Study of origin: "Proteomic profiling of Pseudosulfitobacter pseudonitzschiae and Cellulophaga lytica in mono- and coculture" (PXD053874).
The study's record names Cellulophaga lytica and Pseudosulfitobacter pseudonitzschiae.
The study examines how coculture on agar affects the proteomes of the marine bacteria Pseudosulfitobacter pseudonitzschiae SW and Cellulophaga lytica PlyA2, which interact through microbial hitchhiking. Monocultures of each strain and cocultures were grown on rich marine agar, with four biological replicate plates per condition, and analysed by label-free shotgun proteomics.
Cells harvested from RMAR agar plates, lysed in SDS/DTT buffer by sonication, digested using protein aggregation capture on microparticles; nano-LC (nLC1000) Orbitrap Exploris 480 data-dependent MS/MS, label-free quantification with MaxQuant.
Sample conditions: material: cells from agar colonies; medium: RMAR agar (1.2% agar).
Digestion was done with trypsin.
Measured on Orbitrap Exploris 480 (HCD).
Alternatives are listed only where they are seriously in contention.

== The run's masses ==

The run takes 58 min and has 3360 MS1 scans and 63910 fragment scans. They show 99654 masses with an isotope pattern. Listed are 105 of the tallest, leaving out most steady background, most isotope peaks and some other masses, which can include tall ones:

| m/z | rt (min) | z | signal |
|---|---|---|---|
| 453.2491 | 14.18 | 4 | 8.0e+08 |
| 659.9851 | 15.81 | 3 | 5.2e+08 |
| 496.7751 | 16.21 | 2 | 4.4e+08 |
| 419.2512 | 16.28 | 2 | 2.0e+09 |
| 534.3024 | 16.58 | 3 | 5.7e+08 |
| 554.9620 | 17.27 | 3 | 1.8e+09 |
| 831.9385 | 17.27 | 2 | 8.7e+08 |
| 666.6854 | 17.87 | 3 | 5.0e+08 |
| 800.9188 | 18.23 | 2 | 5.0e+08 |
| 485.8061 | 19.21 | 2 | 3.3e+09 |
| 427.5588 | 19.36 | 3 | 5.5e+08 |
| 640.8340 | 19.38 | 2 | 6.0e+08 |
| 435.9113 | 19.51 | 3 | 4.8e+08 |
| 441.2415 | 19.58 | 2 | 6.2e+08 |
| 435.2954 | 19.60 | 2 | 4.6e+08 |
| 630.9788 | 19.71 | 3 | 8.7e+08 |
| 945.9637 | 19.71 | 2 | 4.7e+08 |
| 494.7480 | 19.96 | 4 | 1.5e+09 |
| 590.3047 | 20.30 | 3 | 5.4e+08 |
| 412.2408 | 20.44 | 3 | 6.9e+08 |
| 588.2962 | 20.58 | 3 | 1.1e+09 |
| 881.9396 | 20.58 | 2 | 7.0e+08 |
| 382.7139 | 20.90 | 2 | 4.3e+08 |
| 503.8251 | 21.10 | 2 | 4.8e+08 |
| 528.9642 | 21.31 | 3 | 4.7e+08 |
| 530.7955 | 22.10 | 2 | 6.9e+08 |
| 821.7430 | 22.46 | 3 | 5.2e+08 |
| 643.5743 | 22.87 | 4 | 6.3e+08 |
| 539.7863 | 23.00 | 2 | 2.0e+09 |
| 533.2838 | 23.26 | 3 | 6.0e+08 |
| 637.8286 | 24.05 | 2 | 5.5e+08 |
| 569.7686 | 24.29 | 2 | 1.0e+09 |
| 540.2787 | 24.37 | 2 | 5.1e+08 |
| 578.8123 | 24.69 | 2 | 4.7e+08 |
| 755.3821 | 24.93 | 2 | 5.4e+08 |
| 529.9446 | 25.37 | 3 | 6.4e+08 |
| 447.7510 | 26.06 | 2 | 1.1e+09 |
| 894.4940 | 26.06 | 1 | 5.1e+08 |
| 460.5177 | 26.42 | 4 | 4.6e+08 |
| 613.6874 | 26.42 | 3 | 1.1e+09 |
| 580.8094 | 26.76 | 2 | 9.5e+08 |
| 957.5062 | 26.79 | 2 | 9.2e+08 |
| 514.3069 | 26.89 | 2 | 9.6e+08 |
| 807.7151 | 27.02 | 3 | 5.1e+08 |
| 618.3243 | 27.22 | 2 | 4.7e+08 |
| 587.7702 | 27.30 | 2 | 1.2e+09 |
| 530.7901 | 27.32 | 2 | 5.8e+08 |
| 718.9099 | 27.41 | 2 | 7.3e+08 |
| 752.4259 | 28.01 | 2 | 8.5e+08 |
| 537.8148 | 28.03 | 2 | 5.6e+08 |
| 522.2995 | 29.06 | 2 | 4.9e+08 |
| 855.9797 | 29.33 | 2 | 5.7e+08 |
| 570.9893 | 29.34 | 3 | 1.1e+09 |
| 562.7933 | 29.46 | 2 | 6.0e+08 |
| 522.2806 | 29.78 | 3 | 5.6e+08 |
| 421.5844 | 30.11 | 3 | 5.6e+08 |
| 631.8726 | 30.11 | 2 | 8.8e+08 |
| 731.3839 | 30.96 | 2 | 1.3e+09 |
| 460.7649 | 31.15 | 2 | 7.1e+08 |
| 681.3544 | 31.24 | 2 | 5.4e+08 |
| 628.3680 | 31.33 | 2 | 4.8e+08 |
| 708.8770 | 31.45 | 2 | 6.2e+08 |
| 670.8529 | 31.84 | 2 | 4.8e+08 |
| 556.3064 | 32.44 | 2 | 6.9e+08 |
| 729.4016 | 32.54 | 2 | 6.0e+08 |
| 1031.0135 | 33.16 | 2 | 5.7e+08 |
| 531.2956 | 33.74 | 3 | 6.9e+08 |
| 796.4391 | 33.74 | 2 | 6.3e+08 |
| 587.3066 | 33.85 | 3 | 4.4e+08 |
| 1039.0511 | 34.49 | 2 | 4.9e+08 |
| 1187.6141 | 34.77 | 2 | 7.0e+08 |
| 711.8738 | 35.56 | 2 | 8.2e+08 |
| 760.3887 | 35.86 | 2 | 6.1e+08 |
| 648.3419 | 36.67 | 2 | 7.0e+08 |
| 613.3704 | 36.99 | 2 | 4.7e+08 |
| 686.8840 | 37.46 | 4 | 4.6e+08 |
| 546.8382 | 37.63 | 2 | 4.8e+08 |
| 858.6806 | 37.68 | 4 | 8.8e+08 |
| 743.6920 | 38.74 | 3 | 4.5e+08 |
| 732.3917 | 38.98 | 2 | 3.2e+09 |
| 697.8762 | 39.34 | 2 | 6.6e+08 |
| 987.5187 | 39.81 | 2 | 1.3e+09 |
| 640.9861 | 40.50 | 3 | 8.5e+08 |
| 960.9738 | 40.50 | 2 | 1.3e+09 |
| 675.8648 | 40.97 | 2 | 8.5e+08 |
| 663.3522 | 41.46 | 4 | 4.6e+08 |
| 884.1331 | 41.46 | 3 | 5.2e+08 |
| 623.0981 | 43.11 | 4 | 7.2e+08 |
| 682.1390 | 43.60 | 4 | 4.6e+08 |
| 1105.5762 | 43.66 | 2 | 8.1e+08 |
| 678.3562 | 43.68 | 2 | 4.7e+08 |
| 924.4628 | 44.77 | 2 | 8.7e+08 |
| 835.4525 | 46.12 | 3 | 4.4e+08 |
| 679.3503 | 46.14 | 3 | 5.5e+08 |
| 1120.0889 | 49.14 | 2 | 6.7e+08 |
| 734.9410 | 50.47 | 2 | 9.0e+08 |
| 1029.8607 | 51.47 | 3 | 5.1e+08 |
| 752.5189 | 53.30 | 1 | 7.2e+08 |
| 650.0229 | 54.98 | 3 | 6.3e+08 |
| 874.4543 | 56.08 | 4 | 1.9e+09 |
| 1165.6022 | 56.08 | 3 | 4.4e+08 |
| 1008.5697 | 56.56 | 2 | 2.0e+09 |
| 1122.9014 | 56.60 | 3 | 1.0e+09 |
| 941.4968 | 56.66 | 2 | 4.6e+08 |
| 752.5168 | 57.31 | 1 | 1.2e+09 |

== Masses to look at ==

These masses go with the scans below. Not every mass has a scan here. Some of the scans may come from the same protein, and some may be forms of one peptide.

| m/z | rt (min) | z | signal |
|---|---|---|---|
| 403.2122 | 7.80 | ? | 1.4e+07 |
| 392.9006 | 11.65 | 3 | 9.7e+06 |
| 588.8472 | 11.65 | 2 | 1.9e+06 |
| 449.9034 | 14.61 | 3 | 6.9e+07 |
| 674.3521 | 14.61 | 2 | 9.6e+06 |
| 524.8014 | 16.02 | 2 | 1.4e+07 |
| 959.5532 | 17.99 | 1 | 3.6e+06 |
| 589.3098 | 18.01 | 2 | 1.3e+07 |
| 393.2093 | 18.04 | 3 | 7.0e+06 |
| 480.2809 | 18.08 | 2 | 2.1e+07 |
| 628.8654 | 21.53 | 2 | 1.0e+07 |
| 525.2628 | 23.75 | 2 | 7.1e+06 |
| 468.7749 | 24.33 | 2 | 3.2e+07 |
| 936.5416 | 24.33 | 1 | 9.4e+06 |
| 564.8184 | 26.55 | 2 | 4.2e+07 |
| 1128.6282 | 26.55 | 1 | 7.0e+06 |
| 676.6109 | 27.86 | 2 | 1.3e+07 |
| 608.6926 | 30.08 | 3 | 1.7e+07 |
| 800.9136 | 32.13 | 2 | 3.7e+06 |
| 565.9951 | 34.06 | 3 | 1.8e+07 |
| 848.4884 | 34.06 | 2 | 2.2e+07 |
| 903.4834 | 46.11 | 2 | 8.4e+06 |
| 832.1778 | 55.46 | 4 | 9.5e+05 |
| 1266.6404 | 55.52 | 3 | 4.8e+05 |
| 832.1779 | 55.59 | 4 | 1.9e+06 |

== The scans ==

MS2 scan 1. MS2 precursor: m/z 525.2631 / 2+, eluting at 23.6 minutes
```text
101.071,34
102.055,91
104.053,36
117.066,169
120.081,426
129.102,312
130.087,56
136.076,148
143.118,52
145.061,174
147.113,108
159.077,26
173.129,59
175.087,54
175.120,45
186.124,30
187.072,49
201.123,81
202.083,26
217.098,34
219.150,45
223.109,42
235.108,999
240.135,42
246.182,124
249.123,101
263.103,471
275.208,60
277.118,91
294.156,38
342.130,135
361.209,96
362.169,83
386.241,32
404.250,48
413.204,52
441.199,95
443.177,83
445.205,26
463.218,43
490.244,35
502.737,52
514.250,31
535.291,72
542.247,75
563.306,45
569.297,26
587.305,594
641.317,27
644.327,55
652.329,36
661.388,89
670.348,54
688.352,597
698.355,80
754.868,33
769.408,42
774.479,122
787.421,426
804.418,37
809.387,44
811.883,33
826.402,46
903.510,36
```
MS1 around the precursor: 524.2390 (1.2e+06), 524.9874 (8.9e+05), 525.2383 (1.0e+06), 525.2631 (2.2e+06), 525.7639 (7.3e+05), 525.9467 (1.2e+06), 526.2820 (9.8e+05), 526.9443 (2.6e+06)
Sequence: DFVTPEDVK 0.99
Fragment matches: a2+ (235.108), y6+ (688.352), y5+ (587.305), b2+ (263.103), F immonium (120.081), y7+ (787.421), y1-H2O+ (129.102), int PED (342.130), y2+ (246.182), y1+ (147.113), y3+ (361.209), int PEDV (441.199), E immonium (102.055), int TPED (443.177), b3+ (362.169), int VT (201.123), int VT-CO (173.129), y1-NH3+ (130.087), y6-H2O+ (670.348), b4+ (463.218), y7-H2O+ (769.408), y5++ (294.156), y5-H2O+ (569.297), b4-H2O+ (445.205)

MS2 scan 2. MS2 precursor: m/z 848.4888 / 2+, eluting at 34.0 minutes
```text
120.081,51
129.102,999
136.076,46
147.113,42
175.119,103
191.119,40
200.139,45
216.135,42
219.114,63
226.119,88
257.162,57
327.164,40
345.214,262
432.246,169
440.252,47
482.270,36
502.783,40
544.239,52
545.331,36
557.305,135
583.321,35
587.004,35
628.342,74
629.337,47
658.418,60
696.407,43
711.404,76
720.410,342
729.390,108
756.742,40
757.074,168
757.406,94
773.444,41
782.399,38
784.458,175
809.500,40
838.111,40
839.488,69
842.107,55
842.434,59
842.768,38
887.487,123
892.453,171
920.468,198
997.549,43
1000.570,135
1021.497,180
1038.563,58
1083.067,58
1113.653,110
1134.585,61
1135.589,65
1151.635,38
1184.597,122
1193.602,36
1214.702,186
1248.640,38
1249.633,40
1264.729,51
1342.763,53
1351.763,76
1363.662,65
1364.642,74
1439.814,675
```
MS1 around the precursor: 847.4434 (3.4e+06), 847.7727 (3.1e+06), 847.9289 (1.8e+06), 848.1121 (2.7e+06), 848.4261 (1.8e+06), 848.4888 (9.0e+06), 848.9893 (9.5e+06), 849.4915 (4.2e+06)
Sequence: GAKPQTLINDILSPTK 0.99
Fragment matches: y1-H2O+ (129.102), y13+ (1439.814), y13++ (720.410), y3+ (345.214), y11+ (1214.702), y14++ (784.458), y4+ (432.246), y9+ (1000.570), y8+ (887.487), y10+ (1113.653), int PQ (226.119), y13-H2O++ (711.404), b13+ (1351.763), p-H2O++ (839.488), y6+ (658.418), b10+ (1038.563), b3+ (257.162), y12+ (1342.763), b12+ (1264.729), int PQTL (440.252), int AK (200.139), b7+ (696.407), y1+ (147.113), y7+ (773.444), b11+ (1151.635), y5+ (545.331), b5+ (482.270), b6+ (583.321)

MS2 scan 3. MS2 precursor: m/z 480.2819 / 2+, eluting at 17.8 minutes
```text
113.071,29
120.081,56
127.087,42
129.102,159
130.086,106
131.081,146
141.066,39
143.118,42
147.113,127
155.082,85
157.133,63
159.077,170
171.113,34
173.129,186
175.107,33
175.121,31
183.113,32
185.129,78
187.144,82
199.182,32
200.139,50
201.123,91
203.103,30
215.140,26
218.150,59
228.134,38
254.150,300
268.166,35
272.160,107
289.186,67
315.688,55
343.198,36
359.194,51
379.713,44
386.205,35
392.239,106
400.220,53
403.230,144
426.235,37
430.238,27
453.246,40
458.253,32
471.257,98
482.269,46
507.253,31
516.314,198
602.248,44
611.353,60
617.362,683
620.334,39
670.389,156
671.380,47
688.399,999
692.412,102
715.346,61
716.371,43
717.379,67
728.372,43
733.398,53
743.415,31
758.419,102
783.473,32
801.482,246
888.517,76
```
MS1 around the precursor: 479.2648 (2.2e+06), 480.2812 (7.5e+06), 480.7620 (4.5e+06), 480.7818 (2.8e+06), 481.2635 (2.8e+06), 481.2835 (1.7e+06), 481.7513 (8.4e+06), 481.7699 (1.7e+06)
Sequence: ASLATLNAAK 0.99
Fragment matches: y7+ (688.399), y6+ (617.362), b3-H2O+ (254.150), y8+ (801.482), y5+ (516.314), b2+ (159.077), y1-H2O+ (129.102), y7-H2O+ (670.389), a2+ (131.081), y4+ (403.230), y1+ (147.113), b3+ (272.160), y1-NH3+ (130.086), y8-H2O++ (392.239), y2-NH3+ (201.123), int TL-CO (187.144), int LA (185.129), y9+ (888.517), y3+ (289.186), int LA-CO (157.133), y2+ (218.150), int ATLN (400.220), y2-H2O+ (200.139), b2-H2O+ (141.066), int LN (228.134), b5-H2O+ (426.235), b4+ (343.198), y4-NH3+ (386.205), y8-H2O+ (783.473), int TL (215.140)

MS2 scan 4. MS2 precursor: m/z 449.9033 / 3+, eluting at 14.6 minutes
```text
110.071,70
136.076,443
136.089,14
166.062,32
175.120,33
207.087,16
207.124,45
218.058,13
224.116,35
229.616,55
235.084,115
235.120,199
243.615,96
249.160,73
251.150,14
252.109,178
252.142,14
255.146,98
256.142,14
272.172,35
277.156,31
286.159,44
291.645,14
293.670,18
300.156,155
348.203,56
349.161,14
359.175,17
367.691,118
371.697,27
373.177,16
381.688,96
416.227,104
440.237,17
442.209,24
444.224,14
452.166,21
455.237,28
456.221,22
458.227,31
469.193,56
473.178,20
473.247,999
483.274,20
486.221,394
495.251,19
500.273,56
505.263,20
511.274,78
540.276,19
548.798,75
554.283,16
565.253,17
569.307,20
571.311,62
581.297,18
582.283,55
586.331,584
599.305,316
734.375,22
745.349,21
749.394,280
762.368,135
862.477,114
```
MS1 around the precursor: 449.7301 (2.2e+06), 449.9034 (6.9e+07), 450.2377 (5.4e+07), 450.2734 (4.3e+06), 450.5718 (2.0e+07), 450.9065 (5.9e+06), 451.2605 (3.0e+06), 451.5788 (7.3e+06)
Sequence: NHPHLYLGGSPR 0.99
Fragment matches: y5+ (473.247), y6+ (586.331), Y immonium (136.076), b4+ (486.221), b5+ (599.305), y7+ (749.394), int HP (235.120), b2+ (252.109), b5++ (300.156), b6+ (762.368), b2-NH3+ (235.084), y8+ (862.477), y4+ (416.227), y2-NH3+ (255.146), b6++ (381.688), b4++ (243.615), y10++ (548.798), int LY-CO (249.160), H immonium (110.071), a5+ (571.311), b4-NH3+ (469.193), y9++ (500.273), int PHL (348.203), b5-NH3+ (582.283), int HP-CO (207.124), a2+ (224.116), y2+ (272.172), y1+ (175.120), int LY (277.156), b8-NH3++ (458.227), y5-H2O+ (455.237), a6+ (734.375), y5-NH3+ (456.221), b6-NH3+ (745.349), y6-NH3+ (569.307), b9++ (495.251), y6++ (293.670), b5-H2O+ (581.297), b6-NH3++ (373.177), p-NH3+++ (444.224), b3+ (349.161), int HL (251.150), b5-NH3++ (291.645)

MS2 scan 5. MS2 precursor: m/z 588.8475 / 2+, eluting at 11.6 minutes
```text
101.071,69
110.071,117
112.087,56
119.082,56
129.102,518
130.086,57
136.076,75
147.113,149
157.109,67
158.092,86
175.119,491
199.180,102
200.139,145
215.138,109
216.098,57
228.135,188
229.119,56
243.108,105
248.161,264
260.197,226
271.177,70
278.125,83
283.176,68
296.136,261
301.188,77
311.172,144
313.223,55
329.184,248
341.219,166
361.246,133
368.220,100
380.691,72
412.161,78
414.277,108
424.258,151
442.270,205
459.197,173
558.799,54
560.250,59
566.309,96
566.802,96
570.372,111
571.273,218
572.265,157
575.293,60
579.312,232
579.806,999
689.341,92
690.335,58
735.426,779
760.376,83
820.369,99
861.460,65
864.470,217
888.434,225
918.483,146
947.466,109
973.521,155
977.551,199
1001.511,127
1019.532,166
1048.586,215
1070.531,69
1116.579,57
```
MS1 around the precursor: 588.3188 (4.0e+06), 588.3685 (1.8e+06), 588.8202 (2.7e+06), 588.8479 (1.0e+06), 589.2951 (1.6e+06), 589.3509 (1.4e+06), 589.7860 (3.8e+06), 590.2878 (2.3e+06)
Sequence: KALEPVLNHR 0.99
Fragment matches: y6+ (735.426), y1+ (175.119), y7+ (864.470), y9+ (1048.586), b4+ (442.270), y8+ (977.551), b4-H2O+ (424.258), b2+ (200.139), H immonium (110.071), y6++ (368.220), y1-NH3+ (158.092), y1-H2O+ (157.109), R-NH3 immonium (112.087), b3+ (313.223)
Apparently also in the isolation window: RTGPYNAQIR/2 at m/z 588.32, with b5+ (575.293), b6+ (689.341), b7+ (760.376), y7+ (861.460), b8+ (888.434), y8+ (918.483), b9+ (1001.511), y9+ (1019.532)

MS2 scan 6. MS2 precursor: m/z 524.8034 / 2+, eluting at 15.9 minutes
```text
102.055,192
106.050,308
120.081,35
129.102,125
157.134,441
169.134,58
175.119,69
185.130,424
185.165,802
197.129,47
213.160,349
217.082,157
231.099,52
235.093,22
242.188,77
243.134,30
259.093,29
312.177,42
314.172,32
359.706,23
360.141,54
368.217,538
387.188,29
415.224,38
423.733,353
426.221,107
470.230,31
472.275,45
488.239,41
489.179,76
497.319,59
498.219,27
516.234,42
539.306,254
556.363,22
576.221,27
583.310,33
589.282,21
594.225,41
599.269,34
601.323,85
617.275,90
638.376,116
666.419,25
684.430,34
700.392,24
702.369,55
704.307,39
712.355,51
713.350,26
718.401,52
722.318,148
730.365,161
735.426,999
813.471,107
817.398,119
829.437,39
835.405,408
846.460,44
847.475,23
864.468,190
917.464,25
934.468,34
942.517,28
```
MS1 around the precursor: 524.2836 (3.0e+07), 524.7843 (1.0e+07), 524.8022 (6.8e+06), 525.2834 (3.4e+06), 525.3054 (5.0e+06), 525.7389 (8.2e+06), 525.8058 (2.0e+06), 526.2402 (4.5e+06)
Compared with scan 5, this peptide measures about 128.09 Da lighter. Shared peaks include that scan's y1+, y6+, y6++ and y7+. Moved by the same mass: that scan's b3+ to 185.130 (b2+ here), b4+ to 314.172 (b3+ here).
Sequence: ALEPVLNHR 0.90
Fragment matches: y6+ (735.426), y6++ (368.217), a2+ (157.134), b2+ (185.130), y7-H2O++ (423.733), y4+ (539.306), E immonium (102.055), y7+ (864.468), y5+ (638.376), y3+ (426.221), y1+ (175.119), int PV-CO (169.134), y6-NH3+ (718.401), int PV (197.129), y7-H2O+ (846.460), y2+ (312.177), b3+ (314.172), int LE (243.134), y6-NH3++ (359.706)
Apparently also in the isolation window: LVIKTEEES/2 at m/z 524.28, with y1+ (106.050), b2+ (213.160), y2+ (235.093), y5+ (594.225), b6+ (684.430), y6+ (722.318), b7+ (813.471), y7+ (835.405), y8+ (934.468), b8+ (942.517)

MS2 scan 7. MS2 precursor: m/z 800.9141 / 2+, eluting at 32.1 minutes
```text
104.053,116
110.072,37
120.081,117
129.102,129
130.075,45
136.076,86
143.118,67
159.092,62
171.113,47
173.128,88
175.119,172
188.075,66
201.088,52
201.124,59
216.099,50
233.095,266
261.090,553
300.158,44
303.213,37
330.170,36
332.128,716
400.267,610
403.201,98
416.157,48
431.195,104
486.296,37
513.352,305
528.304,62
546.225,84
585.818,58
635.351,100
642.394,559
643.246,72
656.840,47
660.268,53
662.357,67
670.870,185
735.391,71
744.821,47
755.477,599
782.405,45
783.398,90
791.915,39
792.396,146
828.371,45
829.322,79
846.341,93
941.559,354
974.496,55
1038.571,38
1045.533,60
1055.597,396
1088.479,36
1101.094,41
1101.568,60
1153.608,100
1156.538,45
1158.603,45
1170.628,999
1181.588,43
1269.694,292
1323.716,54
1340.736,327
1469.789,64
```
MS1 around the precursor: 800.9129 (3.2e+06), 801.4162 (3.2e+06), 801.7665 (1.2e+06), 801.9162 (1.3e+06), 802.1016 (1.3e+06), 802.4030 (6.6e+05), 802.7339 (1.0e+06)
Sequence: not identified

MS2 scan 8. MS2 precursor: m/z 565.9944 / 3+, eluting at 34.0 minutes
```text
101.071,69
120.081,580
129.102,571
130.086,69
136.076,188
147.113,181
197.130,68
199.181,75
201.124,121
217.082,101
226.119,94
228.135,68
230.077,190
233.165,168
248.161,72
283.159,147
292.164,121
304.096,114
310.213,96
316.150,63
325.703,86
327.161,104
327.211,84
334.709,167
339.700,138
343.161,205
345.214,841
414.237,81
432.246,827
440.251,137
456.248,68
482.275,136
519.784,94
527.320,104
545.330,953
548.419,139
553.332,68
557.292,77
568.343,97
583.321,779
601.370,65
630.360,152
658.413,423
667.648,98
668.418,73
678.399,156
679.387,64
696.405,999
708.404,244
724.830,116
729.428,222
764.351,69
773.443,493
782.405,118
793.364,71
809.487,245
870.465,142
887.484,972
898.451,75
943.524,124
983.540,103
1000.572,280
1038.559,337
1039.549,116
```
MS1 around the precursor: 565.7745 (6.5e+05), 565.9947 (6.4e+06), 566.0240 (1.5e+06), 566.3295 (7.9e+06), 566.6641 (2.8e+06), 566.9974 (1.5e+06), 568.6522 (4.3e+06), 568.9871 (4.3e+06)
Same neutral mass as scan 2, at another charge and at about the same time. Shared peaks include scan 2's y1+, y3+, y4+, y5+, y6+, y7+, y8+ and y9+.
Sequence: GAKPQTLINDILSPTK 0.99
Fragment matches: b7+ (696.405), y8+ (887.484), y5+ (545.330), y3+ (345.214), y4+ (432.246), b6+ (583.321), b3-H2O++ (120.081), y1-H2O+ (129.102), y7+ (773.443), y6+ (658.413), b10+ (1038.559), y9+ (1000.572), b8+ (809.487), int IND (343.161), int ND (230.077), y1+ (147.113), b7-H2O+ (678.399), b6-H2O++ (283.159), y8-NH3+ (870.465), b7-H2O++ (339.700), int PQTL (440.251), b5+ (482.275), b6++ (292.164), int LS (201.124), y5-H2O+ (527.320), y9-NH3+ (983.540), int PQ (226.119), b10++ (519.784), y4-H2O+ (414.237), y2+ (248.161), a2+ (101.071), y1-NH3+ (130.086), int IN (228.135), int LIND (456.248), int PQTLI (553.332)

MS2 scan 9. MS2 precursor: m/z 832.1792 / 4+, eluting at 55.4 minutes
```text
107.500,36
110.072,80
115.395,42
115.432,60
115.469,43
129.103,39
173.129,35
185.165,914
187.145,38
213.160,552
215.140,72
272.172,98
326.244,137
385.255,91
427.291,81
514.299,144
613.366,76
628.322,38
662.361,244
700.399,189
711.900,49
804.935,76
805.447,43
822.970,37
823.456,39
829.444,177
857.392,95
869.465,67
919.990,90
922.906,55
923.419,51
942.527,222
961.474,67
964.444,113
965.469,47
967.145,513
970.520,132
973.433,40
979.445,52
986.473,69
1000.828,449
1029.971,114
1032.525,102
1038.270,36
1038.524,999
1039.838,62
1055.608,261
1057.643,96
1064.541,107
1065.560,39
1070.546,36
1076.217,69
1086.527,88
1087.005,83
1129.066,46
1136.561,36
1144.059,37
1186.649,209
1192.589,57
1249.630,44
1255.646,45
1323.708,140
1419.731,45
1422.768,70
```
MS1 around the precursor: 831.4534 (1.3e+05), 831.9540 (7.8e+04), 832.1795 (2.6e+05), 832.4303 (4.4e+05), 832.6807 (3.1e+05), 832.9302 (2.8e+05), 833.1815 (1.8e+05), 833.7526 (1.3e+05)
Sequence: VILTPEREMEGMTTESVVHMIIESVEIPR 0.99
Fragment matches: y27+++ (1038.524), a2+ (185.165), b2+ (213.160), y25+++ (967.145), y26+++ (1000.828), y9+ (1055.608), y11++ (662.361), y8+ (942.527), y10+ (1186.649), y6+ (700.399), y7+ (829.444), y4+ (514.299), y11+ (1323.708), b3+ (326.244), y17++ (970.520), y19++ (1064.541), y2+ (272.172), y3+ (385.255), y16++ (919.990), b4+ (427.291), H immonium (110.072), y5+ (613.366), y14++ (804.935), int LT (215.140), y12+ (1422.768), y28+++ (1076.217), y15++ (869.465), b21++ (1192.589), y12++ (711.900), y20++ (1129.066), b11+ (1255.646), b11++ (628.322), int LT-CO (187.145)

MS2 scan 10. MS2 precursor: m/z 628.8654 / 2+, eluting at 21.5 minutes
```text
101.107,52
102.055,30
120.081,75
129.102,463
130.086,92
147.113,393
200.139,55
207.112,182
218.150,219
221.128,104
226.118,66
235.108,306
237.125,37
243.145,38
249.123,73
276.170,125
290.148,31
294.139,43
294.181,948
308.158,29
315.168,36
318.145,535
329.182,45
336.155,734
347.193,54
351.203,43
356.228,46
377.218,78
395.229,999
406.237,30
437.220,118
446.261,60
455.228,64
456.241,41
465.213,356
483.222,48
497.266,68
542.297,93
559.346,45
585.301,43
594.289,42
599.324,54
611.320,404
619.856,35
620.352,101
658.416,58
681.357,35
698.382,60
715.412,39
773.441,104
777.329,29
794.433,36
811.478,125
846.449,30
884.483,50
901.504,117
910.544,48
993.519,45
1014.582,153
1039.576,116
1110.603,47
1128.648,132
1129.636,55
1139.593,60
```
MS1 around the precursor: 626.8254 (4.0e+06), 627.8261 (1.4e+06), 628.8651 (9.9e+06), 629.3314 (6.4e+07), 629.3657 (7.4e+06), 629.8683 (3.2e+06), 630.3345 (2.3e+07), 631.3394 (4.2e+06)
Sequence: KNIQDVIVEAK 0.99
Fragment matches: y1-H2O+ (129.102), y1+ (147.113), y2+ (218.150), y9+ (1014.582), b7+ (811.478), y8+ (901.504), b9+ (1039.576), y7+ (773.441), p-NH3++ (620.352), y1-NH3+ (130.086), b2-NH3+ (226.118), b6+ (698.382), y4+ (446.261), y6+ (658.416), y2-H2O+ (200.139), y3+ (347.193), a1+ (101.107), y8-NH3+ (884.483), b8+ (910.544), b10+ (1110.603), b3+ (356.228), y5+ (559.346), y3-H2O+ (329.182), b2+ (243.145), b7-NH3+ (794.433), b6-NH3+ (681.357), p-H2O++ (619.856), b7++ (406.237), E immonium (102.055)

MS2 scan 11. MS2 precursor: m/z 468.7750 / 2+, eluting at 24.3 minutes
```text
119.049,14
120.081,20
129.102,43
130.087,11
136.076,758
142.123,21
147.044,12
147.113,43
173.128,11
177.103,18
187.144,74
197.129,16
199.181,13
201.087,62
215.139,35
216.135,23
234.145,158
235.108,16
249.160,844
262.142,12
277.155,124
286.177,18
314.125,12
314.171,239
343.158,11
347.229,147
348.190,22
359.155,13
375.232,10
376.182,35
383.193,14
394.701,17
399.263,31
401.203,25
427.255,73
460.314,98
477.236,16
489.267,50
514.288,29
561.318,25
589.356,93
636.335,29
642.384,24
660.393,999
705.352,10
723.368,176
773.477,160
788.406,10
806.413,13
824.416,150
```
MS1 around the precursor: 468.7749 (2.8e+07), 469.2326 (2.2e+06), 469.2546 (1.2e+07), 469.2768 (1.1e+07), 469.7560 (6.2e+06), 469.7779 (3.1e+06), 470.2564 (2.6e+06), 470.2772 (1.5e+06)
Sequence: YIAEIISK 0.99
Fragment matches: y6+ (660.393), a2+ (249.160), Y immonium (136.076), int IAE (314.171), y7+ (773.477), y2+ (234.145), y3+ (347.229), b2+ (277.155), y4+ (460.314), y5+ (589.356), int IAEI (427.255), int AE (201.087), y1-H2O+ (129.102), y1+ (147.113), y6-H2O+ (642.384), y2-H2O+ (216.135), b3+ (348.190), y5-H2O++ (286.177), b4+ (477.236), y1-NH3+ (130.087)
Apparently also in the isolation window: ITSFLNDK/2 at m/z 469.25, with b2+ (215.139), y2+ (262.142), y3+ (376.182), y4+ (489.267), y5+ (636.335), y6+ (723.368), y7+ (824.416)

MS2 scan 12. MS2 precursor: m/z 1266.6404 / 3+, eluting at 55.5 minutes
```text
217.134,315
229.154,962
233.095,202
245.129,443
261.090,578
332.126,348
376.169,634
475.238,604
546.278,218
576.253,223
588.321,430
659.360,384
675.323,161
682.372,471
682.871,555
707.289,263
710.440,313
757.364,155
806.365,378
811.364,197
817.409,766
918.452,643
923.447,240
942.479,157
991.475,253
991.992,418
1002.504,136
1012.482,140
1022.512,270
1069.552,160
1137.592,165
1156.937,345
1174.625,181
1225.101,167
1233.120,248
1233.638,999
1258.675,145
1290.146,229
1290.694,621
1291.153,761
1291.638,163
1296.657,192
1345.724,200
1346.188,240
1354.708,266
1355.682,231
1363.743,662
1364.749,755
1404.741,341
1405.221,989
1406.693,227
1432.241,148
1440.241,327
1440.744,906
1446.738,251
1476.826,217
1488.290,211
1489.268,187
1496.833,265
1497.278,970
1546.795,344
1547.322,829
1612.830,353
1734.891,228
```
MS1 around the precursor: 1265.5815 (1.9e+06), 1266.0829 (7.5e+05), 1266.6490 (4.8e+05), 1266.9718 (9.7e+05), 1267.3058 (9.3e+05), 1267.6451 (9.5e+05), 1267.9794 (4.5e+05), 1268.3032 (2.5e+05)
Sequence: MEAPFMVLATQNPIEQEGTYALPEAQLDRFLFK 0.90
Fragment matches: y25++ 13C (1440.744), y11+ 13C (1364.749), y11+ (1363.743), int PFM (376.169), int PFMV (475.238), b2+ (261.090), y11++ 13C (682.871), y11++ (682.372), int PFMVL (588.321), int PFMVLA (659.360), b7+ (806.365), b3+ (332.126), y24++ (1404.741), y25++ (1440.241), y5+ (710.440), b6+ (707.289), y21++ (1233.120), y22++ (1290.146), b5+ (576.253), y12+ (1476.826), y26-NH3++ (1488.290), a2+ (233.095), y11-H2O+ (1345.724)

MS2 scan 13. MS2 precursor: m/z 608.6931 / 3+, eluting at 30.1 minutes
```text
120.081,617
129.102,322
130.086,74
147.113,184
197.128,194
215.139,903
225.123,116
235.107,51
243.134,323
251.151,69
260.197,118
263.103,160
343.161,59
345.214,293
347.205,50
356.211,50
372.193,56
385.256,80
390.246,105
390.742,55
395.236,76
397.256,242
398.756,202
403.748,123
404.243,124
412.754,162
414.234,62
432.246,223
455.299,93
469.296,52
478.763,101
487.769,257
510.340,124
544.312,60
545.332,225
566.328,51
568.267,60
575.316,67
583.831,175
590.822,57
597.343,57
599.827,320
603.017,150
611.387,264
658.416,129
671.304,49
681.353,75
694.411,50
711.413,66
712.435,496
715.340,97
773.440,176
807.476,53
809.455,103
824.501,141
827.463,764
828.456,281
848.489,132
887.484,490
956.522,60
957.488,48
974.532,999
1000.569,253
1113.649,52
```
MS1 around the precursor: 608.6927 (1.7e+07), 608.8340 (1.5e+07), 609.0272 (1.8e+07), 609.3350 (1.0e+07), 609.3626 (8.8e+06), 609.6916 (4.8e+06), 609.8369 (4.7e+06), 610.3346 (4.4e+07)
Against scan 2, this peptide measures about 128.09 Da heavier. Shared peaks include that scan's y3+, y4+, y5+, y6+, y7+, y8+, y9+ and y10+. Shifted by that mass, divided by the ion's charge: scan 2's b3+ to 385.256 (b4+ here), b6+ to 711.413 (b7+ here), b7+ to 824.501 (b8+ here), y14++ to 848.489 (y16++ here).
Sequence: KGAKPQTLINDILSPTK 0.99
Fragment matches: b3-H2O++ (120.081), y8+ (887.484), y1-H2O+ (129.102), y3+ (345.214), y9+ (1000.569), y5+ (545.332), y4+ (432.246), y1+ (147.113), y7+ (773.440), b11++ (583.831), b8++ (412.754), p-NH3+++ (603.017), b8+ (824.501), y16++ (848.489), y6+ (658.416), b8-NH3++ (404.243), b8-H2O++ (403.748), b4+ (385.256), y1-NH3+ (130.086), b11-NH3++ (575.316), b7+ (711.413), y4-H2O+ (414.234), int IND (343.161), b8-NH3+ (807.476), y10+ (1113.649), b9++ (469.296), b7-H2O++ (347.205), b7++ (356.211)

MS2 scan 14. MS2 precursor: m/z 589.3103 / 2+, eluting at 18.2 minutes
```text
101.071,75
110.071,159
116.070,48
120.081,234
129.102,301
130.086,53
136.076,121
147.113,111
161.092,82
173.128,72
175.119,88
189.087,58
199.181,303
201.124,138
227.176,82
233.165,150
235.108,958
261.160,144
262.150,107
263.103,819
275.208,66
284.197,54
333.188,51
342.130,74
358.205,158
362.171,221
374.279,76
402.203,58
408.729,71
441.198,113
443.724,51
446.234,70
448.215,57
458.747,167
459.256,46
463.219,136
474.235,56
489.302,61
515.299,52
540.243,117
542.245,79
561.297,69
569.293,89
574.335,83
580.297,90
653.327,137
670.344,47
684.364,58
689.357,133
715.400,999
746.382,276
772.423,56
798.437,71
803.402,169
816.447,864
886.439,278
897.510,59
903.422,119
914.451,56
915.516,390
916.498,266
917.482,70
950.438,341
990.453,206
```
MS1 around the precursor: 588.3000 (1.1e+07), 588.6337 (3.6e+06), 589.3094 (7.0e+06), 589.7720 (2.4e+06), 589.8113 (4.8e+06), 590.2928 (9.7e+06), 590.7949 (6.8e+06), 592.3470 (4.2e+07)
Compared with scan 1, the neutral mass is about 128.09 Da heavier. The peaks in common include scan 1's b2+, b3+, b4+ and y1+. Shifted by that mass, divided by the ion's charge: that scan's y2+ to 374.279 (y3+ here), y3+ to 489.302 (y4+ here), y5+ to 715.400 (y6+ here), y5++ to 358.205 (y6++ here), y6+ to 816.447 (y7+ here).
Sequence: DFVTPEDVKK 0.99
Fragment matches: y6+ (715.400), a2+ (235.108), y7+ (816.447), b2+ (263.103), y8+ (915.516), y1-H2O+ (129.102), F immonium (120.081), b3+ (362.171), y6++ (358.205), int VT (201.124), b4+ (463.219), int PEDV (441.198), y1+ (147.113), int PEDVK (569.293), y3+ (374.279), int PED (342.130), int VT-CO (173.128), y7++ (408.729), y7-H2O+ (798.437), y2+ (275.208), y4+ (489.302), y8-H2O+ (897.510), y1-NH3+ (130.086)
Apparently also in the isolation window: IIGM(ox)GGALDSAR/2 at m/z 588.81, with y1+ (175.119), b2+ (227.176), b3+ (284.197), y3+ (333.188), y4+ (448.215), y5+ (561.297), y7+ (689.357), y8+ (746.382), y10+ (950.438)

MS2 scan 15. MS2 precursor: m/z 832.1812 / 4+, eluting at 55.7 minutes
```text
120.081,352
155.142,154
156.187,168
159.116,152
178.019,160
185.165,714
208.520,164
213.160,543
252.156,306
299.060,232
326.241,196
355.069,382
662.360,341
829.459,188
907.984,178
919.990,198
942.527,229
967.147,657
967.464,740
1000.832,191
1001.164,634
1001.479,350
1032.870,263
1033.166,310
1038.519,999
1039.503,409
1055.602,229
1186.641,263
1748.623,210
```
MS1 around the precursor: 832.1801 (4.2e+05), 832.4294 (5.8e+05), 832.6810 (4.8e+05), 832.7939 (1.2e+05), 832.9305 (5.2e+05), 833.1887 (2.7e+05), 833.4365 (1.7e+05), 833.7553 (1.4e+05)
The same precursor as scan 9 and at about the same time. Shared peaks include that scan's y8+, y9+, y10+, y11++, y16++, y25+++, y26+++ and y27+++.
Sequence: VILTPEREMEGMTTESVVHMIIESVEIPR 0.90
Fragment matches: y27+++ (1038.519), a2+ (185.165), y25+++ (967.147), y26+++ 13C (1001.164), b2+ (213.160), y11++ (662.360), y10+ (1186.641), y8+ (942.527), y9+ (1055.602), y16++ (919.990), b3+ (326.241), y26+++ (1000.832)

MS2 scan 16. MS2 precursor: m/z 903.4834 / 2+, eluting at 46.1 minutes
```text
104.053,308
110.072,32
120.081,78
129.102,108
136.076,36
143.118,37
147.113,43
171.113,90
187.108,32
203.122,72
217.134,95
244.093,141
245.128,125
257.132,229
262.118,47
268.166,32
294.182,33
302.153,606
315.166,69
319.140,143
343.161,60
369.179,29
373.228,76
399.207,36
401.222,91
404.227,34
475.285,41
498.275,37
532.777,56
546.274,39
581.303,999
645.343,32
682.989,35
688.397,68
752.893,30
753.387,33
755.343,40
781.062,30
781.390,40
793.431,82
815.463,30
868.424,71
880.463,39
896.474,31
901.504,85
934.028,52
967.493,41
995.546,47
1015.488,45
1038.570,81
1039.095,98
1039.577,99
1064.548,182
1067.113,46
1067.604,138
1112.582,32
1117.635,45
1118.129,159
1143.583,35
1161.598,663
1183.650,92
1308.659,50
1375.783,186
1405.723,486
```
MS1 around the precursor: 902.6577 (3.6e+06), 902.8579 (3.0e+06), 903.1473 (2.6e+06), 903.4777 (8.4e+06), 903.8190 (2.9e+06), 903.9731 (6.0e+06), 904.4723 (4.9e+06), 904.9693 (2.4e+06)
Sequence: none found

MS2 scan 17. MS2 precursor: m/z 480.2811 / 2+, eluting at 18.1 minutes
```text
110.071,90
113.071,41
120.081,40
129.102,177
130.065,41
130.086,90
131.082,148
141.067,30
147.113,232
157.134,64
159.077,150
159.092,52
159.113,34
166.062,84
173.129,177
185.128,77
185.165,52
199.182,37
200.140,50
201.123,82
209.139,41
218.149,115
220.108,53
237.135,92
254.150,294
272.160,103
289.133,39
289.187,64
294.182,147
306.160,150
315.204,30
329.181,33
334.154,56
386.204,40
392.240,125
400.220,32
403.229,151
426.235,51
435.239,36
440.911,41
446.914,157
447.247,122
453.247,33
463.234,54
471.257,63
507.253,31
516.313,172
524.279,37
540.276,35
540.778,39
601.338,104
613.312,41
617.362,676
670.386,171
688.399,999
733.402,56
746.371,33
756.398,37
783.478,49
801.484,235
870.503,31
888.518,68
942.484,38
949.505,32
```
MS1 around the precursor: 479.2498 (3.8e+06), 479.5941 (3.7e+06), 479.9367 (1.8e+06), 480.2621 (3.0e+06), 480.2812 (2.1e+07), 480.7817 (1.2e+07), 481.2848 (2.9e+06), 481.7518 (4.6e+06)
Same precursor as scan 3 and at about the same time. The peaks in common include that scan's y2+, y3+, y4+, y5+, y6+, y7+, y8+ and y9+.
Sequence: ASLATLNAAK 0.99
Fragment matches: y7+ (688.399), y6+ (617.362), b3-H2O+ (254.150), y8+ (801.484), y1+ (147.113), y1-H2O+ (129.102), y5+ (516.313), y7-H2O+ (670.386), y4+ (403.229), b2+ (159.077), a2+ (131.082), y8-H2O++ (392.240), y2+ (218.149), b3+ (272.160), y1-NH3+ (130.086), y2-NH3+ (201.123), int LA (185.128), y9+ (888.518), int LA-CO (157.134), y3+ (289.187), b5-H2O+ (426.235), y2-H2O+ (200.140), y8-H2O+ (783.478), y4-NH3+ (386.204), int TLN (329.181), int ATLN (400.220), y9-H2O+ (870.503), b2-H2O+ (141.067)

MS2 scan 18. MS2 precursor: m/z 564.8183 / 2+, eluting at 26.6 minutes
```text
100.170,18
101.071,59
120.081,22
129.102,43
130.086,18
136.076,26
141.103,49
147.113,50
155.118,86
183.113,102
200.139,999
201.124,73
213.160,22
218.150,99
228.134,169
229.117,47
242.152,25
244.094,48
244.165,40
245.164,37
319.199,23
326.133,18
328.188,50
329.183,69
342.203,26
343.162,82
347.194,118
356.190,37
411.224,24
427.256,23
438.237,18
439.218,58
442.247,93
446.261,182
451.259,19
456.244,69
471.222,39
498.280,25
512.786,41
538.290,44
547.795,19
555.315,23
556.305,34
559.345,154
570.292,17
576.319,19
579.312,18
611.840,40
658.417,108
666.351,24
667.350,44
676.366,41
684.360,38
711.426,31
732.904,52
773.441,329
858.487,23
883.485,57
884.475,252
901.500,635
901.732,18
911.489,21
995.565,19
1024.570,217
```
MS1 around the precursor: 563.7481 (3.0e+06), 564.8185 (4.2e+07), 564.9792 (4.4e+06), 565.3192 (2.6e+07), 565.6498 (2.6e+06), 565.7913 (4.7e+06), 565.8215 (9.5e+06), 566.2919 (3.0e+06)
Against scan 10, the neutral mass is about 128.09 Da lighter. Recurring here: scan 10's y1+, y2+, y3+, y4+, y5+, y6+, y7+ and y8+. Shifted by that mass: scan 10's b3+ to 228.134 (b2+ here), b6+ to 570.292 (b5+ here), b9+ to 911.489 (b8+ here).
Sequence: NIQDVIVEAK 0.99
Fragment matches: a2+ (200.139), y8+ (901.500), y7+ (773.441), y8-NH3+ (884.475), y4+ (446.261), b2+ (228.134), y5+ (559.345), y3+ (347.194), y6+ (658.417), y2+ (218.150), y8-H2O++ (442.247), int QDV (343.162), y2-NH3+ (201.124), y3-H2O+ (329.183), int IQDV (456.244), Q immonium (101.071), y8-H2O+ (883.485), int DVI (328.188), y1+ (147.113), int QD (244.094), int VE (229.117), y1-H2O+ (129.102), b4+ (471.222), b3+ (356.190), p-NH3++ (556.305), int IVE (342.203), int IQ (242.152), b6-NH3+ (666.351), int DVIV (427.256), int VI (213.160), b8+ (911.489), y8++ (451.259), y1-NH3+ (130.086), b5+ (570.292)

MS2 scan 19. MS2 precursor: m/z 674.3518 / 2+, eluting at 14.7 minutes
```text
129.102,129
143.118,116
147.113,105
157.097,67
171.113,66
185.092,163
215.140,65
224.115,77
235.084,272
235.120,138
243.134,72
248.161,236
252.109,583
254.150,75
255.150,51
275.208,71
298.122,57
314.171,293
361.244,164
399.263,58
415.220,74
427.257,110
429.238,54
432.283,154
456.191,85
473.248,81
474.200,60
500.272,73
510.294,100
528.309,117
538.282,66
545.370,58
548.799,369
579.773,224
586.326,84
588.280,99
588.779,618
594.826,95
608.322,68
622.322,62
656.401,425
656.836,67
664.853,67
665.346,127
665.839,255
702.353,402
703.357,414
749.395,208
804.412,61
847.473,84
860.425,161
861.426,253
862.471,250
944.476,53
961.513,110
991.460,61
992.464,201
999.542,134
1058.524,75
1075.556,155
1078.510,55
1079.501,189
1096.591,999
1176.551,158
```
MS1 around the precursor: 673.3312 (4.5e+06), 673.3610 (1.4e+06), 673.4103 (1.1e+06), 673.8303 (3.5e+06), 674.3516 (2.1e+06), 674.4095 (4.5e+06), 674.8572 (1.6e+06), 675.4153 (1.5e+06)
The same neutral mass as scan 4, in a different charge state and at about the same time. The peaks in common include scan 4's b2+, y5+, y6+, y7+, y8+, y9++ and y10++.
Sequence: NHPHLYLGGSPR 0.99
Fragment matches: y10+ (1096.591), b2+ (252.109), y10++ (548.799), b2-NH3+ (235.084), p-NH3++ (665.839), y8+ (862.471), y7+ (749.395), y9+ (999.542), p-H2O++ (665.346), y6+ (586.326), y5+ (473.248), a2+ (224.115), b10-H2O+ (1058.524), y9++ (500.272), y11-H2O++ (608.322)

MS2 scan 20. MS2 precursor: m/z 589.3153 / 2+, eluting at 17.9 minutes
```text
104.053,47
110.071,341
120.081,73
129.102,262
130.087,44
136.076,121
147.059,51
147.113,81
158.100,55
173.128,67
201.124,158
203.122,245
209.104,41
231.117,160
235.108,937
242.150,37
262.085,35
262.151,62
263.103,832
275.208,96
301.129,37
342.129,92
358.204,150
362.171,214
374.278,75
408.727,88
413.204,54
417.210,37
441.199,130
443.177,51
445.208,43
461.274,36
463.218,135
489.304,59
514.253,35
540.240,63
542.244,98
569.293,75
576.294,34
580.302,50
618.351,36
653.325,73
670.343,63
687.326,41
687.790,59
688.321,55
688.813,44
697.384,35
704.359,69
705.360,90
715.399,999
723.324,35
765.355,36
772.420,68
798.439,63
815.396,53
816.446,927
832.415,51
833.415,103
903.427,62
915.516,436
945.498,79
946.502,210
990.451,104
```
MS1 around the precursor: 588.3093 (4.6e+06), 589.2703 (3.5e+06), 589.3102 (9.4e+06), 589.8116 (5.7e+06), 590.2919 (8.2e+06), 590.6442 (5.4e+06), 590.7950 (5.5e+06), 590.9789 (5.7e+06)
The same precursor as scan 14 and at about the same time. Shared peaks include scan 14's y2+, y3+, y4+, y6+, y6++, y7+, y7++ and y8+.
Sequence: DFVTPEDVKK 0.90
Fragment matches: y6+ (715.399), a2+ (235.108), y7+ (816.446), b2+ (263.103), y8+ (915.516), y1-H2O+ (129.102), b3+ (362.171), int VT (201.124), y6++ (358.204), b4+ (463.218), int PEDV (441.199), y2+ (275.208), int PED (342.129), y7++ (408.727), y1+ (147.113), int PEDVK (569.293), y3+ (374.278), F immonium (120.081), int VT-CO (173.128), y7-H2O+ (798.439), y4+ (489.304), int TPED (443.177), p-H2O++ (580.302), y1-NH3+ (130.087), b4-H2O+ (445.208), y5+ (618.351), y6-H2O+ (697.384)
Apparently also in the isolation window: MVLQQDSNIK/2 at m/z 588.31, with b2+ (231.117), y4+ (461.274), y6+ (704.359), y7+ (832.415), y8+ (945.498)

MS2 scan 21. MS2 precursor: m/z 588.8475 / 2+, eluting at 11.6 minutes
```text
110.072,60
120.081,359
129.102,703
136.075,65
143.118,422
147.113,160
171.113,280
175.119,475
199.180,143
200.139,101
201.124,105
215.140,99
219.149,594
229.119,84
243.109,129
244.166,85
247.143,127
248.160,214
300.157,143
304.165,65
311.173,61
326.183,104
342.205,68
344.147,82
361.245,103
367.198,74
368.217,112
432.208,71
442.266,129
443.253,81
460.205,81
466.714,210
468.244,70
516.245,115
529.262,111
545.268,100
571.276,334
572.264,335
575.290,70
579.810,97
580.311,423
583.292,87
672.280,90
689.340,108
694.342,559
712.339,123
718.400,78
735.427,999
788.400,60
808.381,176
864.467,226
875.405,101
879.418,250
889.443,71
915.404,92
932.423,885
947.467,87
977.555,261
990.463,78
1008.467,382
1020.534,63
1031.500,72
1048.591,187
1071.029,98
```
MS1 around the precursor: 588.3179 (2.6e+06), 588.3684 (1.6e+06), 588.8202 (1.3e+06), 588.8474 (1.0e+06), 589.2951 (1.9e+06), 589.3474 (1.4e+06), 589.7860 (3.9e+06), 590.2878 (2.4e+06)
Same precursor as scan 5 and at about the same time. Recurring here: that scan's b2+, b4+, y1+, y6+, y6++, y7+, y8+ and y9+.
Sequence: KALEPVLNHR 0.99
Fragment matches: y6+ (735.427), y1+ (175.119), y8+ (977.555), y7+ (864.467), y9+ (1048.591), b4+ (442.266), y6++ (368.217), b2+ (200.139), y6-NH3+ (718.400), H immonium (110.072)
Apparently also in the isolation window: AVEANPETYGK/2 at m/z 589.79, with y1+ (147.113), b2+ (171.113), b3+ (300.157), y3+ (367.198), y4+ (468.244), y6+ (694.342), y7+ (808.381), y8+ (879.418), y9+ (1008.467)

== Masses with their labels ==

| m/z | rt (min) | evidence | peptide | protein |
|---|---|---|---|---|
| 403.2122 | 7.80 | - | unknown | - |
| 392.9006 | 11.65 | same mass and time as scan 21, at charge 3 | KALEPVLNHR | ATPase associated with various cellular activities AAA_3 (F0RGM1) |
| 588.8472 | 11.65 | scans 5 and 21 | KALEPVLNHR | ATPase associated with various cellular activities AAA_3 (F0RGM1) |
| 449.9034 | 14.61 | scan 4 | NHPHLYLGGSPR | ATPase associated with various cellular activities AAA_3 (F0RGM1) |
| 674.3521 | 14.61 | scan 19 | NHPHLYLGGSPR | ATPase associated with various cellular activities AAA_3 (F0RGM1) |
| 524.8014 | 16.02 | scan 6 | ALEPVLNHR | ATPase associated with various cellular activities AAA_3 (F0RGM1) |
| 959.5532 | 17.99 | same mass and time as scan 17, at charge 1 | ASLATLNAAK | ATPase associated with various cellular activities AAA_3 (F0RGM1) |
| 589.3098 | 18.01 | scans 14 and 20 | DFVTPEDVKK | ATPase associated with various cellular activities AAA_3 (F0RGM1) |
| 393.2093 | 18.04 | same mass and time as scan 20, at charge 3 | DFVTPEDVKK | ATPase associated with various cellular activities AAA_3 (F0RGM1) |
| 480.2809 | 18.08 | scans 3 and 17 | ASLATLNAAK | ATPase associated with various cellular activities AAA_3 (F0RGM1) |
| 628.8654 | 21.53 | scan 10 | KNIQDVIVEAK | ATPase associated with various cellular activities AAA_3 (F0RGM1) |
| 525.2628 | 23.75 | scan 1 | DFVTPEDVK | ATPase associated with various cellular activities AAA_3 (F0RGM1) |
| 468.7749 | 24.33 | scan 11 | YIAEIISK | ATPase associated with various cellular activities AAA_3 (F0RGM1) |
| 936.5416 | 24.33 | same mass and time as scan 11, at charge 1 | YIAEIISK | ATPase associated with various cellular activities AAA_3 (F0RGM1) |
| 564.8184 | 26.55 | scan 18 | NIQDVIVEAK | ATPase associated with various cellular activities AAA_3 (F0RGM1) |
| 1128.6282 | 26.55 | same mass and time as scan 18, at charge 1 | NIQDVIVEAK | ATPase associated with various cellular activities AAA_3 (F0RGM1) |
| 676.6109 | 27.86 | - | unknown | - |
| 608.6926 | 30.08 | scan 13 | KGAKPQTLINDILSPTK | ATPase associated with various cellular activities AAA_3 (F0RGM1) |
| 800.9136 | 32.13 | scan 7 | unknown | - |
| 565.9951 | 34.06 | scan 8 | GAKPQTLINDILSPTK | ATPase associated with various cellular activities AAA_3 (F0RGM1) |
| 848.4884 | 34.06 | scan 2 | GAKPQTLINDILSPTK | ATPase associated with various cellular activities AAA_3 (F0RGM1) |
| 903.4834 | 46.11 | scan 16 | unknown | - |
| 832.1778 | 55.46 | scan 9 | VILTPEREMEGMTTESVVHMIIESVEIPR | ATPase associated with various cellular activities AAA_3 (F0RGM1) |
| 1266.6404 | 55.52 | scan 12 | MEAPFMVLATQNPIEQEGTYALPEAQLDRFLFK | ATPase associated with various cellular activities AAA_3 (F0RGM1) |
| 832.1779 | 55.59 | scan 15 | VILTPEREMEGMTTESVVHMIIESVEIPR | ATPase associated with various cellular activities AAA_3 (F0RGM1) |

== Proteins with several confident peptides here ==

- Scans 1, 2, 3, 4, 5, 6, 8, 9, 10, 11, 12, 13, 14, 15, 17, 18, 19, 20 and 21: 13 peptides of ATPase associated with various cellular activities AAA_3 (Celly_0211, F0RGM1). These scans cover residues 151-183, 205-221, 227-237, 241-248, 251-272 and 281-328 of its 328 residues.